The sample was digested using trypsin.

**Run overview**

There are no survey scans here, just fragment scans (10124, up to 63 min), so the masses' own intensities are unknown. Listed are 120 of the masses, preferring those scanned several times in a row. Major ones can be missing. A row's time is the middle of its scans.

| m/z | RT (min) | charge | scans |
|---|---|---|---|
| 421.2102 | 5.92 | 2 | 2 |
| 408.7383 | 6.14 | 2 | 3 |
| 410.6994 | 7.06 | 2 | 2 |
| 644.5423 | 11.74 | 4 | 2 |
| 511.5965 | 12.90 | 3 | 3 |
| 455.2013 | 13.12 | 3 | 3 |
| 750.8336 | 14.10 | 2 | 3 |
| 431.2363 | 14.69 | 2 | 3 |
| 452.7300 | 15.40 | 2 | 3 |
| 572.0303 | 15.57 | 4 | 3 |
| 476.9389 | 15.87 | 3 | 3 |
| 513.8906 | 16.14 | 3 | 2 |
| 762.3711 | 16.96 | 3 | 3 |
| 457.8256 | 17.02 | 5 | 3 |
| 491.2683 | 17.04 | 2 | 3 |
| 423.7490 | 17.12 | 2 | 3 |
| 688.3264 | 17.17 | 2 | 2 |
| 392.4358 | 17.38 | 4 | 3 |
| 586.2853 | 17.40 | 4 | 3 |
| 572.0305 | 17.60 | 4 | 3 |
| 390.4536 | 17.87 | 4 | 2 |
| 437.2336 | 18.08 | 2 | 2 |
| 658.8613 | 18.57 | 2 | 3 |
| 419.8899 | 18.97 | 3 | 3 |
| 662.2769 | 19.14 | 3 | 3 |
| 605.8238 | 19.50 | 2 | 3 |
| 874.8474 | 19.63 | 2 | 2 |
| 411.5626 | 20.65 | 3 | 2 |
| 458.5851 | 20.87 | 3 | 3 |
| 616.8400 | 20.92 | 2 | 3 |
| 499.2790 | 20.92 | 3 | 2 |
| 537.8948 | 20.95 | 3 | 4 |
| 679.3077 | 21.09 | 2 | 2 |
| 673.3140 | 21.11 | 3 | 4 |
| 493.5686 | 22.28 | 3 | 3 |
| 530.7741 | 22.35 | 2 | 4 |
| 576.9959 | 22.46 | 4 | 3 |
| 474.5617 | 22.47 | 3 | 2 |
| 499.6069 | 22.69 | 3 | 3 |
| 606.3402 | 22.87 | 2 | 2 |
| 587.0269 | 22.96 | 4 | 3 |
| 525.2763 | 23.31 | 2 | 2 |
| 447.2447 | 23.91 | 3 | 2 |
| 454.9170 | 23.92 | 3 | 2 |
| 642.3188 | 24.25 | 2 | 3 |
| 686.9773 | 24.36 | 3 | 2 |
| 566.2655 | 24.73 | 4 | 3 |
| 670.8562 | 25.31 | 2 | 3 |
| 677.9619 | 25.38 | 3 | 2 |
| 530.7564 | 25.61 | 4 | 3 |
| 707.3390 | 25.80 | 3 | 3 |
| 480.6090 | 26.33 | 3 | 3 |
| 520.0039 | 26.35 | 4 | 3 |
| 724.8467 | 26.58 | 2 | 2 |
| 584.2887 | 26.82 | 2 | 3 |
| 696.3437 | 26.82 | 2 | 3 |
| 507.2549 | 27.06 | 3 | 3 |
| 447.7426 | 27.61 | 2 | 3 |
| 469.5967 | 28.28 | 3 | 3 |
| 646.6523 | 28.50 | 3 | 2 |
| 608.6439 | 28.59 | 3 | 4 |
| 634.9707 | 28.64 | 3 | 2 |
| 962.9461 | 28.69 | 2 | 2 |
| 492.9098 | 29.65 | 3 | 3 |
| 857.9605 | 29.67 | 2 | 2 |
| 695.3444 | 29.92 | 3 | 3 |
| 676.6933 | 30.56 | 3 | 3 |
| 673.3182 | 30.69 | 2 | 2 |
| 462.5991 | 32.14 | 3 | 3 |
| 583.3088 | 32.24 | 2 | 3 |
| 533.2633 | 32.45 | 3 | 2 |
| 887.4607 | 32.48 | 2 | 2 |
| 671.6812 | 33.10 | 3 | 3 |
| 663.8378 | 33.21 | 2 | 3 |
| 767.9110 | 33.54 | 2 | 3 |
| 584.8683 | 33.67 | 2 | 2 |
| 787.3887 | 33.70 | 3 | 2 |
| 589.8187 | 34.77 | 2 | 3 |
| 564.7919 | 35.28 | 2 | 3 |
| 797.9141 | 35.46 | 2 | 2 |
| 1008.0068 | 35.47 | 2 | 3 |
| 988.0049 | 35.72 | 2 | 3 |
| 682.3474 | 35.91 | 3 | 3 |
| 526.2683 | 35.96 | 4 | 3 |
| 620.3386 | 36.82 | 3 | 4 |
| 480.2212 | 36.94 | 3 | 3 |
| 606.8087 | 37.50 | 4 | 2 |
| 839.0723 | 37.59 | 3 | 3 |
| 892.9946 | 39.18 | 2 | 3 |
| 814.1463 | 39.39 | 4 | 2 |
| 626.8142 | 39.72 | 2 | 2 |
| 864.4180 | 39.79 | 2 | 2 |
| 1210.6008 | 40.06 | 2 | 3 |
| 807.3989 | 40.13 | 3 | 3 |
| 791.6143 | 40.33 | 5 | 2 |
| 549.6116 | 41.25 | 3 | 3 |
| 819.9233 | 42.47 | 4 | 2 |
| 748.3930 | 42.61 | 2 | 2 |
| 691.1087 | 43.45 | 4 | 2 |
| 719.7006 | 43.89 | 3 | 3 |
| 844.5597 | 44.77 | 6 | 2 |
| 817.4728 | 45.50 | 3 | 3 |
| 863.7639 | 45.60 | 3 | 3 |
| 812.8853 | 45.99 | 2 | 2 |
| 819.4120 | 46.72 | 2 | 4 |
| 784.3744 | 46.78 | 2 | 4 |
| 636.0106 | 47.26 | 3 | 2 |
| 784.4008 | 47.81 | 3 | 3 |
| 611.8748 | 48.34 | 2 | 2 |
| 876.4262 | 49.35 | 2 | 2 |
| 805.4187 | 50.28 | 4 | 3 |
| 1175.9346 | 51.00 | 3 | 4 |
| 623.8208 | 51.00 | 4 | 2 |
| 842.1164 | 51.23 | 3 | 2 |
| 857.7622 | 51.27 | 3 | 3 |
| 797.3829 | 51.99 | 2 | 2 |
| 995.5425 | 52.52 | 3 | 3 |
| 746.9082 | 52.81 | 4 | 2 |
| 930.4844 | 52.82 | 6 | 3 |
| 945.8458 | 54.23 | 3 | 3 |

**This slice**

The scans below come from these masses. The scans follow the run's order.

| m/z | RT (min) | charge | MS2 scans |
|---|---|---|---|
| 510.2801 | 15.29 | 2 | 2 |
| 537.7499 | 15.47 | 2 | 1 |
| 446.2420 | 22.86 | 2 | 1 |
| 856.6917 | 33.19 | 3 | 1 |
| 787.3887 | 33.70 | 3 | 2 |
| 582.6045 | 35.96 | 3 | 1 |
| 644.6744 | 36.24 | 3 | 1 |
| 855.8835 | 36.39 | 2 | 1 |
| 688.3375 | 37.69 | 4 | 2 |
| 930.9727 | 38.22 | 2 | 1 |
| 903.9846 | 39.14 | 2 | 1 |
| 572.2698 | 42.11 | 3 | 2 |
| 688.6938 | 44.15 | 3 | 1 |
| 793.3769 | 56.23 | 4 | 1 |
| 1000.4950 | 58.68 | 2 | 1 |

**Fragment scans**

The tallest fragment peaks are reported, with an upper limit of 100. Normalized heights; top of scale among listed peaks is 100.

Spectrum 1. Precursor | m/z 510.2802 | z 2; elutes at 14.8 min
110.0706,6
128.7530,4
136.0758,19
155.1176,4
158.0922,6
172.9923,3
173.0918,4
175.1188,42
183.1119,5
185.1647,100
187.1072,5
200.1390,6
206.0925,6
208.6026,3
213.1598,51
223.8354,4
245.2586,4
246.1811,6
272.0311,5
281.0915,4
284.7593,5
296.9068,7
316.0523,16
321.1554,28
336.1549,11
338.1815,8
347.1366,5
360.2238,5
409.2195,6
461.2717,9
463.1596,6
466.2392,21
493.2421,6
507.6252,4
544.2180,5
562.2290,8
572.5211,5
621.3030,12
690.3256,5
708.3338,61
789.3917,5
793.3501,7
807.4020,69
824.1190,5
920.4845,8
Candidate: VLVSC(cam)TNVK (99%)
Peak assignments: 185.1647 = a2 | 807.4020 = y7 | 708.3338 = y6 | 213.1598 = b2 | 621.3030 = y5 | 461.2717 = y4 | 920.4845 = y8 | 463.1596 = internal-SC(cam)TN | 246.1811 = y2 | 789.3917 = y7-H2O | 690.3256 = y6-H2O | 347.1366 = internal-VSC(cam) | 360.2238 = y3 | 187.1072 = internal-VS

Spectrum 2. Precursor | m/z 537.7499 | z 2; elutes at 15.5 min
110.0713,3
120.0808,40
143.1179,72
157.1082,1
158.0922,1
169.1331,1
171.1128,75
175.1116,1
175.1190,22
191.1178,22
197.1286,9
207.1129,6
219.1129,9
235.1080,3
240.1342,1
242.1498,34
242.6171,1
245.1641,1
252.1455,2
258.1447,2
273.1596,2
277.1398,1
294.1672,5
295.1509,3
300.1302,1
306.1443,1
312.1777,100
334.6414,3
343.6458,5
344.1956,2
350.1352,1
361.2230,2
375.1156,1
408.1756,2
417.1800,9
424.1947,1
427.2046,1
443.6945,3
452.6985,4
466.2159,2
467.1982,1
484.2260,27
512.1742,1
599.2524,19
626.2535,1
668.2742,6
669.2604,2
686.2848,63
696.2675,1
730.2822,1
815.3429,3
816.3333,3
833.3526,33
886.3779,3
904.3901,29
Candidate: GLAFSDGDHR (99%)
Peak assignments: 312.1777 = y2 | 171.1128 = b2 | 143.1179 = a2 | 686.2848 = y6 | 120.0808 = immonium F | 242.1498 = b3 | 833.3526 = y7 | 904.3901 = y8 | 484.2260 = y4 | 191.1178 = internal-AF-CO | 175.1190 = y1 | 599.2524 = y5 | 417.1800 = y7(2+) | 219.1129 = internal-AF | 668.2742 = y6-H2O | 207.1129 = internal-FS-CO | 343.6458 = y6(2+) | 294.1672 = y2-H2O | 452.6985 = y8(2+) | 815.3429 = y7-H2O | 886.3779 = y8-H2O | 110.0713 = immonium H | 334.6414 = y6-H2O(2+) | 235.1080 = internal-FS | 295.1509 = y2-NH3 | 816.3333 = y7-NH3 | 443.6945 = y8-H2O(2+) | 408.1756 = y7-H2O(2+) | 669.2604 = y6-NH3 | 466.2159 = y4-H2O | 158.0922 = y1-NH3 | 300.1302 = y5(2+) | 306.1443 = internal-AFS | 427.2046 = y3 | 350.1352 = internal-FSD | 157.1082 = y1-H2O | 467.1982 = y4-NH3 | 375.1156 = internal-SDGD

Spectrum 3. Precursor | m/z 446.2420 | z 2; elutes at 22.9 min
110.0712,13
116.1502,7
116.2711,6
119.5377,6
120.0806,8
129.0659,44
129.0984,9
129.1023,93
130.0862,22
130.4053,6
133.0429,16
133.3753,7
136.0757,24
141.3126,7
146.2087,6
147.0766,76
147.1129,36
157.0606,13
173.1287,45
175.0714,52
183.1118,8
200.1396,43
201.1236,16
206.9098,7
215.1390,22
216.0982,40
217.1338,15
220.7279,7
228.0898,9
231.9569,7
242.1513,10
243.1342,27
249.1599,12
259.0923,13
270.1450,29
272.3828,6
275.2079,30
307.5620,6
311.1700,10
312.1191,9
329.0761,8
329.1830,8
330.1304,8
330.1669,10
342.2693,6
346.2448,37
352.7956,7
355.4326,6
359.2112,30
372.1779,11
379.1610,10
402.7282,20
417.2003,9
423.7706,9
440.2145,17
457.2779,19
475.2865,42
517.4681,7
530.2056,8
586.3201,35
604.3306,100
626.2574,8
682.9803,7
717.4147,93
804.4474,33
Candidate: SSLEEAKK (99%)
Peak assignments: 604.3306 = y5 | 129.1023 = y1-H2O | 717.4147 = y6 | 147.0766 = a2 | 175.0714 = b2 | 173.1287 = internal-SL-CO | 200.1396 = internal-AK | 475.2865 = y4 | 346.2448 = y3 | 147.1129 = y1 | 586.3201 = y5-H2O | 804.4474 = y7 | 359.2112 = y6(2+) | 275.2079 = y2 | 270.1450 = b3-H2O | 243.1342 = internal-LE | 215.1390 = internal-LE-CO | 130.0862 = y1-NH3 | 402.7282 = y7(2+) | 457.2779 = y4-H2O | 201.1236 = internal-SL | 157.0606 = b2-H2O | 259.0923 = internal-EE | 372.1779 = internal-LEE | 311.1700 = internal-EAK-H2O | 330.1669 = internal-SLE | 312.1191 = internal-EEA-H2O | 417.2003 = b4 | 330.1304 = internal-EEA | 183.1118 = internal-SL-H2O | 329.1830 = internal-EAK

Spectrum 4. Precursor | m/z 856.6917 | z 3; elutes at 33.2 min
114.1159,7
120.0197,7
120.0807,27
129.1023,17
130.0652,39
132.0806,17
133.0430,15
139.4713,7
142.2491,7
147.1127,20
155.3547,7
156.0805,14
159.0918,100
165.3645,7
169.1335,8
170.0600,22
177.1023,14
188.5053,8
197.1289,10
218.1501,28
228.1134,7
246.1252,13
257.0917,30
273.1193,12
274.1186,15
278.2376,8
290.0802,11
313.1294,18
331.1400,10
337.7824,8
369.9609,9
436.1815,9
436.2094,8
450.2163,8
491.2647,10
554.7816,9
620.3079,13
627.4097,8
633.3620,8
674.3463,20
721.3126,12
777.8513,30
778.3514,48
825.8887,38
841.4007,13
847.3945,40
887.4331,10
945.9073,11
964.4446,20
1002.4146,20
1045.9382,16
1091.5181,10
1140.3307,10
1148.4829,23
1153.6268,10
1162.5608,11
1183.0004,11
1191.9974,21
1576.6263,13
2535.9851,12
Candidate: WSGFSGGAIEC(cam)ETAENTEEC(cam)IAK + a sodium ion in place of a proton (+21.982 Da) (site open) (40%); else something else (60%)
Peak assignments: 159.0918 = immonium W | 218.1501 = y2 | 120.0807 = immonium F | 147.1127 = y1 | 1002.4146 = y18(2+) | 964.4446 = y8 | 313.1294 = b3-H2O | 129.1023 = y1-H2O | 1045.9382 = y19(2+) | 133.0430 = immonium C(cam) | 274.1186 = b2 | 246.1252 = a2 | 1576.6263 = y13 | 620.3079 = y5 | 273.1193 = internal-SGGA | 491.2647 = y4 | 331.1400 = b3

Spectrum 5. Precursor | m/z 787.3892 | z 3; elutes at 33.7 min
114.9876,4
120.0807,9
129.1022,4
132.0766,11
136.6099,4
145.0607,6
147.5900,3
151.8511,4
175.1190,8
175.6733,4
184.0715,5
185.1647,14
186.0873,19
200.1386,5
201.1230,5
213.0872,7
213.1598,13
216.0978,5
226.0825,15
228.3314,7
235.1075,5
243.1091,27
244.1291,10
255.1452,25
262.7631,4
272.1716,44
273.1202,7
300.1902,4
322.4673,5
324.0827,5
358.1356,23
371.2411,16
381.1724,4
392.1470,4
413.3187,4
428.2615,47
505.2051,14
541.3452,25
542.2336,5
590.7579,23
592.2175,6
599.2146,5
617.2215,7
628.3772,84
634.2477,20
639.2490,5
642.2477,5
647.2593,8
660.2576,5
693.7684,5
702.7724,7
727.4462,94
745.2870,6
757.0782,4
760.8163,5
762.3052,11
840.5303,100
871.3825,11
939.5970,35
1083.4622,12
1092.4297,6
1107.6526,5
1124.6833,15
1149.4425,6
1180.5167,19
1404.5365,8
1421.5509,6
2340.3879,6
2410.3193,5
Candidate: NQDFEQNTDGSGQVIVSIGVPR (99%)
Peak assignments: 840.5303 = y8 | 727.4462 = y7 | 628.3772 = y6 | 428.2615 = y4 | 272.1716 = y2 | 939.5970 = y9 | 243.1091 = b2 | 255.1452 = y2-NH3 | 541.3452 = y5 | 358.1356 = b3 | 634.2477 = b5 | 186.0873 = internal-GQ | 371.2411 = y3 | 226.0825 = b2-NH3 | 1124.6833 = y11 | 505.2051 = b4 | 185.1647 = internal-VI-CO | 213.1598 = internal-VI | 762.3052 = b6 | 120.0807 = immonium F | 175.1190 = y1 | 1404.5365 = b13-NH3 | 617.2215 = b5-NH3 | 273.1202 = internal-SGQ | 1092.4297 = b9 | 1149.4425 = b10 | 145.0607 = internal-GS | 1421.5509 = b13 | 201.1230 = internal-SI | 1107.6526 = y11-NH3 | 216.0978 = internal-NT | 392.1470 = internal-DFE | 300.1902 = internal-IVS

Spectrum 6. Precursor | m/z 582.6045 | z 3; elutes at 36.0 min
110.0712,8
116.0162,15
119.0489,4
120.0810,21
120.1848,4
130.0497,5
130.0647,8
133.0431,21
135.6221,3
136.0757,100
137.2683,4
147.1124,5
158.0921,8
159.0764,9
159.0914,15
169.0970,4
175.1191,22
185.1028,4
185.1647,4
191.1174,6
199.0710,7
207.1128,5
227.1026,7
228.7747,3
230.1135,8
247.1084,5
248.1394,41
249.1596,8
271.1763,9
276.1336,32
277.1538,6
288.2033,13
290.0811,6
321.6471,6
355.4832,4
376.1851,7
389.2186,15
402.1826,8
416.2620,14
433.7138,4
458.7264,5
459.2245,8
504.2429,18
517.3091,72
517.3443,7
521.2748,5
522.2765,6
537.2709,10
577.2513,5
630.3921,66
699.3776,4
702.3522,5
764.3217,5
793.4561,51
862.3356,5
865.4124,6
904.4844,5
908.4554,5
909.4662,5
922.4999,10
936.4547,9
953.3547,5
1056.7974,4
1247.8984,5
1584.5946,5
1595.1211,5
Candidate: (cam)-AFLDC(cam)C(cam)EYITQLR (75%); else something else (25%)
Peak assignments: 136.0757 = immonium Y | 517.3091 = y4 | 630.3921 = y5 | 793.4561 = y6 | 248.1394 = a2 | 276.1336 = b2 | 175.1191 = y1 | 120.0810 = immonium F | 133.0431 = immonium C(cam) | 504.2429 = b4 | 389.2186 = b3 | 416.2620 = y3 | 288.2033 = y2 | 922.4999 = y7 | 271.1763 = y2-NH3 | 230.1135 = internal-TQ | 158.0921 = y1-NH3 | 249.1596 = internal-YI-CO | 376.1851 = internal-FLD | 277.1538 = internal-YI | 290.0811 = internal-C(cam)E | 904.4844 = y7-H2O | 953.3547 = b7

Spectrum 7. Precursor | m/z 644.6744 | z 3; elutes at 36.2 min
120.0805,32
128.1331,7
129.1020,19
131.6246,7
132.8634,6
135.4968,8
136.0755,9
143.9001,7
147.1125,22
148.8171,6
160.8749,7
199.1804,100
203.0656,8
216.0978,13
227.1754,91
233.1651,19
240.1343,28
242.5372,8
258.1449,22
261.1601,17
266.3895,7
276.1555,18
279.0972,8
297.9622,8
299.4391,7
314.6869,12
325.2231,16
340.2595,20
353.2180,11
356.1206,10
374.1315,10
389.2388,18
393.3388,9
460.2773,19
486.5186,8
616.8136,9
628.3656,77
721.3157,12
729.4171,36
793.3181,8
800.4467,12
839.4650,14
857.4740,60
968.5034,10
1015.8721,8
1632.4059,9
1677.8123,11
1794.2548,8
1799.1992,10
Candidate: LLLFSDGNSQGATPAAIEK (99%)
Peak assignments: 199.1804 = a2 | 227.1754 = b2 | 628.3656 = y6 | 857.4740 = y9 | 729.4171 = y7 | 120.0805 = immonium F | 240.1343 = internal-PAA | 147.1125 = y1 | 258.1449 = y2-H2O | 340.2595 = b3 | 460.2773 = y4 | 233.1651 = internal-LF-CO | 129.1020 = y1-H2O | 389.2388 = y3 | 276.1555 = y2 | 261.1601 = internal-LF | 839.4650 = y9-H2O | 216.0978 = internal-SQ | 314.6869 = y6(2+) | 800.4467 = y8 | 353.2180 = internal-PAAI | 968.5034 = y10-NH3 | 374.1315 = internal-SDGN | 203.0656 = internal-SD

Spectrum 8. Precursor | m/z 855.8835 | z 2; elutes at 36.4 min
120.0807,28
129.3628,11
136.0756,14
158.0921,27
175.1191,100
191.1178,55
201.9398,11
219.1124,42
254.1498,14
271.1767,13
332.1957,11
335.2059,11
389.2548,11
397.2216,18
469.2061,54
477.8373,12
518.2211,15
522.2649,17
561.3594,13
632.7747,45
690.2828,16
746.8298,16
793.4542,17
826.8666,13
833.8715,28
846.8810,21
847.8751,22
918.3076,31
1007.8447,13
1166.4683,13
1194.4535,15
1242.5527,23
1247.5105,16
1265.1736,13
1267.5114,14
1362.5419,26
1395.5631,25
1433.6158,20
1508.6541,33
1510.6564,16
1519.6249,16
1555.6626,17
Candidate: AFLDC(cam)C(cam)EYITQLR and a sodium ion in place of a proton (+21.982 Da), position not fixed by the fragments (90%)
Peak assignments: 175.1191 = y1 | 191.1178 = a2 | 469.2061 = b4 | 219.1124 = b2 | 918.3076 = b7 | 120.0807 = immonium F | 158.0921 = y1-NH3 | 1362.5419 = y10-NH3 | 1242.5527 = y9 | 846.8810 = precursor-H2O(2+) | 793.4542 = y6 | 690.2828 = y10(2+) | 746.8298 = y11(2+) | 1519.6249 = b12-NH3 | 1194.4535 = b9 | 136.0756 = immonium Y | 271.1767 = y2-NH3 | 332.1957 = b3

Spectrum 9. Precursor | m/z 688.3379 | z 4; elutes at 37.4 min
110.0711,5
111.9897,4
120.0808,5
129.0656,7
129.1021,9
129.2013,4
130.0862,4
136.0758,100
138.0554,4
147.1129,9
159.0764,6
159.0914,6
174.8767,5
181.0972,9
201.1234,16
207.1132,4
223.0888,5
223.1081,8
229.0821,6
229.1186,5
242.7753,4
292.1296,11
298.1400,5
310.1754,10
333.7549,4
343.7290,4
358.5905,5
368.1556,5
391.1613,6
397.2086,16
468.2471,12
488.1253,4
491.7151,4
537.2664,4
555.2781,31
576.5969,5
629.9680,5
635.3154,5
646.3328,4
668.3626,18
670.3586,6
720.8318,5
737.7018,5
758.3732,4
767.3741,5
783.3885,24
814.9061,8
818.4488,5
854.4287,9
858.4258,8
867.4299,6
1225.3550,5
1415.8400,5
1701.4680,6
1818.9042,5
Candidate: GAYQNDEIKHIYTLSYADLSASYK (99%)
Peak assignments: 136.0758 = immonium Y | 555.2781 = y5 | 783.3885 = y7 | 668.3626 = y6 | 201.1234 = internal-LS | 397.2086 = y3 | 468.2471 = y4 | 292.1296 = b3 | 310.1754 = y2 | 854.4287 = y8 | 129.1021 = y1-H2O | 147.1129 = y1 | 814.9061 = b14-H2O(2+) | 858.4258 = b15-H2O(2+) | 129.0656 = b2 | 867.4299 = b15(2+) | 159.0764 = internal-SA | 767.3741 = b13(2+) | 635.3154 = b11(2+) | 229.1186 = internal-DL | 110.0711 = immonium H | 758.3732 = b13-H2O(2+) | 537.2664 = y5-H2O | 130.0862 = y1-NH3

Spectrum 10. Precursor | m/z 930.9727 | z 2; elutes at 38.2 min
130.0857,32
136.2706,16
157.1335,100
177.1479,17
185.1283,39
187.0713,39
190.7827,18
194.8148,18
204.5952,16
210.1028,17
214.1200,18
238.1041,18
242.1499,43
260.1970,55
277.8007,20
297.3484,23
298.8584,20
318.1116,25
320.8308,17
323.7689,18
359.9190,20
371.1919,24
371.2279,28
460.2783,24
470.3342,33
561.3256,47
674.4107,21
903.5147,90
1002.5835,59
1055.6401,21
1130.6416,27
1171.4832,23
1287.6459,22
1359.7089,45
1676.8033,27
Candidate: AIGEMDNQVTQLTAELK (99%)
Peak assignments: 157.1335 = a2 | 903.5147 = y8 | 1002.5835 = y9 | 260.1970 = y2 | 561.3256 = y5 | 1359.7089 = y12 | 242.1499 = b3 | 187.0713 = internal-GE | 185.1283 = b2 | 130.0857 = y1-NH3 | 371.2279 = y3-H2O | 1676.8033 = y15 | 1130.6416 = y10 | 318.1116 = internal-GEM | 371.1919 = b4 | 460.2783 = y4 | 674.4107 = y6

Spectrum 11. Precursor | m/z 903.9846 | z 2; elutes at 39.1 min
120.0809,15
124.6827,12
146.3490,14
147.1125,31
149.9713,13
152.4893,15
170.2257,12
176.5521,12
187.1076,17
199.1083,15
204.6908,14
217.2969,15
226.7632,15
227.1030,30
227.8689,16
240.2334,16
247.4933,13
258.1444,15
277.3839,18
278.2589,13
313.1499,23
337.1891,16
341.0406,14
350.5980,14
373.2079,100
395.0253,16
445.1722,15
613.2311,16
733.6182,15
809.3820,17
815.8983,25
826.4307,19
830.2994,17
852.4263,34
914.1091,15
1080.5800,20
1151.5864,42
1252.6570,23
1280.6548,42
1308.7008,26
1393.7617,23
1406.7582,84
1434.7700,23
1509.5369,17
Candidate: unidentified

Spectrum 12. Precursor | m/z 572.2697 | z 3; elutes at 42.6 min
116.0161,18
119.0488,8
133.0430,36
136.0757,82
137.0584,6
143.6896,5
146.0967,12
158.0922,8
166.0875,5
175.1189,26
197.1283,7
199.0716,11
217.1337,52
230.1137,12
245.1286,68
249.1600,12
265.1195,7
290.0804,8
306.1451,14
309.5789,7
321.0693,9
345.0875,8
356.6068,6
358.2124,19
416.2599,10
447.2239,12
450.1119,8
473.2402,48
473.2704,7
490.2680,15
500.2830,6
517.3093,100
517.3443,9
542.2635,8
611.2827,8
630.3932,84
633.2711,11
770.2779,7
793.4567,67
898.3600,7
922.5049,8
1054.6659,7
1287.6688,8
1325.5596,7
Compared with scan 8, the neutral mass is about 4.03 Da heavier. Shared peaks include scan 8's y1 and y6. Moved by the same mass: that scan's b4 to 473.2402.
Candidate: (+26)-AFLDC(cam)C(cam)EYITQLR (90%)
Peak assignments: 517.3093 = y4 | 630.3932 = y5 | 136.0757 = immonium Y | 245.1286 = b2 | 793.4567 = y6 | 217.1337 = a2 | 473.2402 = b4 | 133.0430 = immonium C(cam) | 175.1189 = y1 | 358.2124 = b3 | 230.1137 = internal-TQ | 633.2711 = b5 | 416.2599 = y3 | 321.0693 = internal-C(cam)C(cam) | 290.0804 = internal-C(cam)E | 922.5049 = y7 | 450.1119 = internal-C(cam)C(cam)E | 158.0922 = y1-NH3 | 500.2830 = y4-NH3

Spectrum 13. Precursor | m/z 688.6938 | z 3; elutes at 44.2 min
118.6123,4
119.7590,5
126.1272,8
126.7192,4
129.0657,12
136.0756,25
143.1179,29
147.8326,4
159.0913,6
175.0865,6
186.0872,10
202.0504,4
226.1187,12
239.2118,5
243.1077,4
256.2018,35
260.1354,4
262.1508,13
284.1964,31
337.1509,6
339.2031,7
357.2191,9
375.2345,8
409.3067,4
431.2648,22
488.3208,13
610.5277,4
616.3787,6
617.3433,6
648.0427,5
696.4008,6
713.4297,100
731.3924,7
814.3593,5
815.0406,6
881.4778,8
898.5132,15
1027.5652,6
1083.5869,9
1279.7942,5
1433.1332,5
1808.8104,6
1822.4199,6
Candidate: (cam)-LLFWGGSYGGAGQPQLISR (75%); else something else (25%)
Peak assignments: 713.4297 = y6 | 256.2018 = a2 | 284.1964 = b2 | 143.1179 = a1 | 136.0756 = immonium Y | 431.2648 = b3 | 898.5132 = y8 | 262.1508 = y2 | 488.3208 = y4 | 226.1187 = internal-QP | 129.0657 = internal-GA | 186.0872 = internal-GQ | 357.2191 = y6(2+) | 1083.5869 = y11 | 881.4778 = y8-NH3 | 375.2345 = y3 | 731.3924 = b6 | 339.2031 = internal-PQL | 159.0913 = immonium W | 617.3433 = b4 | 696.4008 = y6-NH3 | 616.3787 = y5 | 243.1077 = internal-GGAG

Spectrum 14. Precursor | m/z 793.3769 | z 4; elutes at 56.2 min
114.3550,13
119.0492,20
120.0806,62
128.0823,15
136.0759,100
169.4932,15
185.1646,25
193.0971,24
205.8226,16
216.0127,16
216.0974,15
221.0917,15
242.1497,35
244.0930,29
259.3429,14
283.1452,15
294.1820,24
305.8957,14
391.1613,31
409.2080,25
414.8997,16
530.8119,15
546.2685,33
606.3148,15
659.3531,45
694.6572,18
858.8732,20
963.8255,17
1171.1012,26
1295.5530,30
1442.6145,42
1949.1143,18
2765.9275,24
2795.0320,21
Candidate: LSQLQTYVIQFDQYFEDNYDLHDFK as its M+1 isotope (90%)
Peak assignments: 136.0759 = immonium Y | 120.0806 = immonium F | 659.3531 = y5 | 1442.6145 = y11 | 242.1497 = internal-QL | 546.2685 = y4 | 391.1613 = internal-QFD | 1295.5530 = y10 | 244.0930 = internal-DQ | 409.2080 = y3 | 294.1820 = y2 | 858.8732 = y13-NH3(2+) | 216.0974 = internal-SQ

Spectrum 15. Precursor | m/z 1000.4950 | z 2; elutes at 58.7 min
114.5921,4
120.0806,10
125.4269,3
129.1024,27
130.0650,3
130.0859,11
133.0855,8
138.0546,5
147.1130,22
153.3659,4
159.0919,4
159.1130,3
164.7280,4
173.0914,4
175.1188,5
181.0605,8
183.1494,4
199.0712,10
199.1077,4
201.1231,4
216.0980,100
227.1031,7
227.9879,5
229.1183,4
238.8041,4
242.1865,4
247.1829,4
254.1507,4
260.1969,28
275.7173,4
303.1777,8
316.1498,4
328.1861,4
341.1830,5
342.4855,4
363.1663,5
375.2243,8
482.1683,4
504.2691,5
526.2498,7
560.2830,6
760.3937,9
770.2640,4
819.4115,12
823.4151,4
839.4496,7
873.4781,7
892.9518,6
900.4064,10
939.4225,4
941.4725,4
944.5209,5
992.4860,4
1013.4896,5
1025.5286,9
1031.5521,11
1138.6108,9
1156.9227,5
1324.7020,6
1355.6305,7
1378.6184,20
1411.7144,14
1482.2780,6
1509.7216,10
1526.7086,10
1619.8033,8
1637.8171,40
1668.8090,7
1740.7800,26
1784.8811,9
Candidate: SQFPESWLWTVIEDLK and a sodium ion in place of a proton (+21.982 Da), position not fixed by the fragments (90%)
Peak assignments: 216.0980 = b2 | 1637.8171 = y13 | 260.1969 = y2 | 129.1024 = y1-H2O | 1740.7800 = b14 | 147.1130 = y1 | 1411.7144 = y11 | 819.4115 = y13(2+) | 130.0859 = y1-NH3 | 199.0712 = b2-NH3 | 120.0806 = immonium F | 1138.6108 = y9 | 1784.8811 = y14 | 1025.5286 = y8 | 375.2243 = y3 | 1619.8033 = y13-H2O | 839.4496 = y7 | 526.2498 = y4 | 227.1031 = internal-PE | 1324.7020 = y10 | 892.9518 = y14(2+) | 363.1663 = b3 | 199.1077 = internal-PE-CO | 159.0919 = immonium W | 242.1865 = y2-H2O | 201.1231 = internal-TV | 229.1183 = internal-DL

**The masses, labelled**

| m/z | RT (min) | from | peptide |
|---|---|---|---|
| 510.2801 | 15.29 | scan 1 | VLVSC(cam)TNVK |
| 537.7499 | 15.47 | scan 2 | GLAFSDGDHR |
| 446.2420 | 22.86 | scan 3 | SSLEEAKK |
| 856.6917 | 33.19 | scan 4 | WSGFSGGAIEC(cam)ETAENTEEC(cam)IAK with a sodium ion in place of a proton (+21.982 Da) (unlocalised) (only a guess) |
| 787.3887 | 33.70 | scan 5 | NQDFEQNTDGSGQVIVSIGVPR |
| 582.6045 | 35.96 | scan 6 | (cam)-AFLDC(cam)C(cam)EYITQLR (uncertain) |
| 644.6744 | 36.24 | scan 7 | LLLFSDGNSQGATPAAIEK |
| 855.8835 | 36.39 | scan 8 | AFLDC(cam)C(cam)EYITQLR with a sodium ion in place of a proton (+21.982 Da) (unlocalised) |
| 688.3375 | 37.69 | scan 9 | GAYQNDEIKHIYTLSYADLSASYK |
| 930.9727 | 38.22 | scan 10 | AIGEMDNQVTQLTAELK |
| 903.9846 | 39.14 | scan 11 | unknown |
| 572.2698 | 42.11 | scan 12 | (+26)-AFLDC(cam)C(cam)EYITQLR |
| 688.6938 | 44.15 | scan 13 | (cam)-LLFWGGSYGGAGQPQLISR (uncertain) |
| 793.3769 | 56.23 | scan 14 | LSQLQTYVIQFDQYFEDNYDLHDFK as its M+1 isotope |
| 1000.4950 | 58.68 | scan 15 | SQFPESWLWTVIEDLK with a sodium ion in place of a proton (+21.982 Da) (unlocalised) |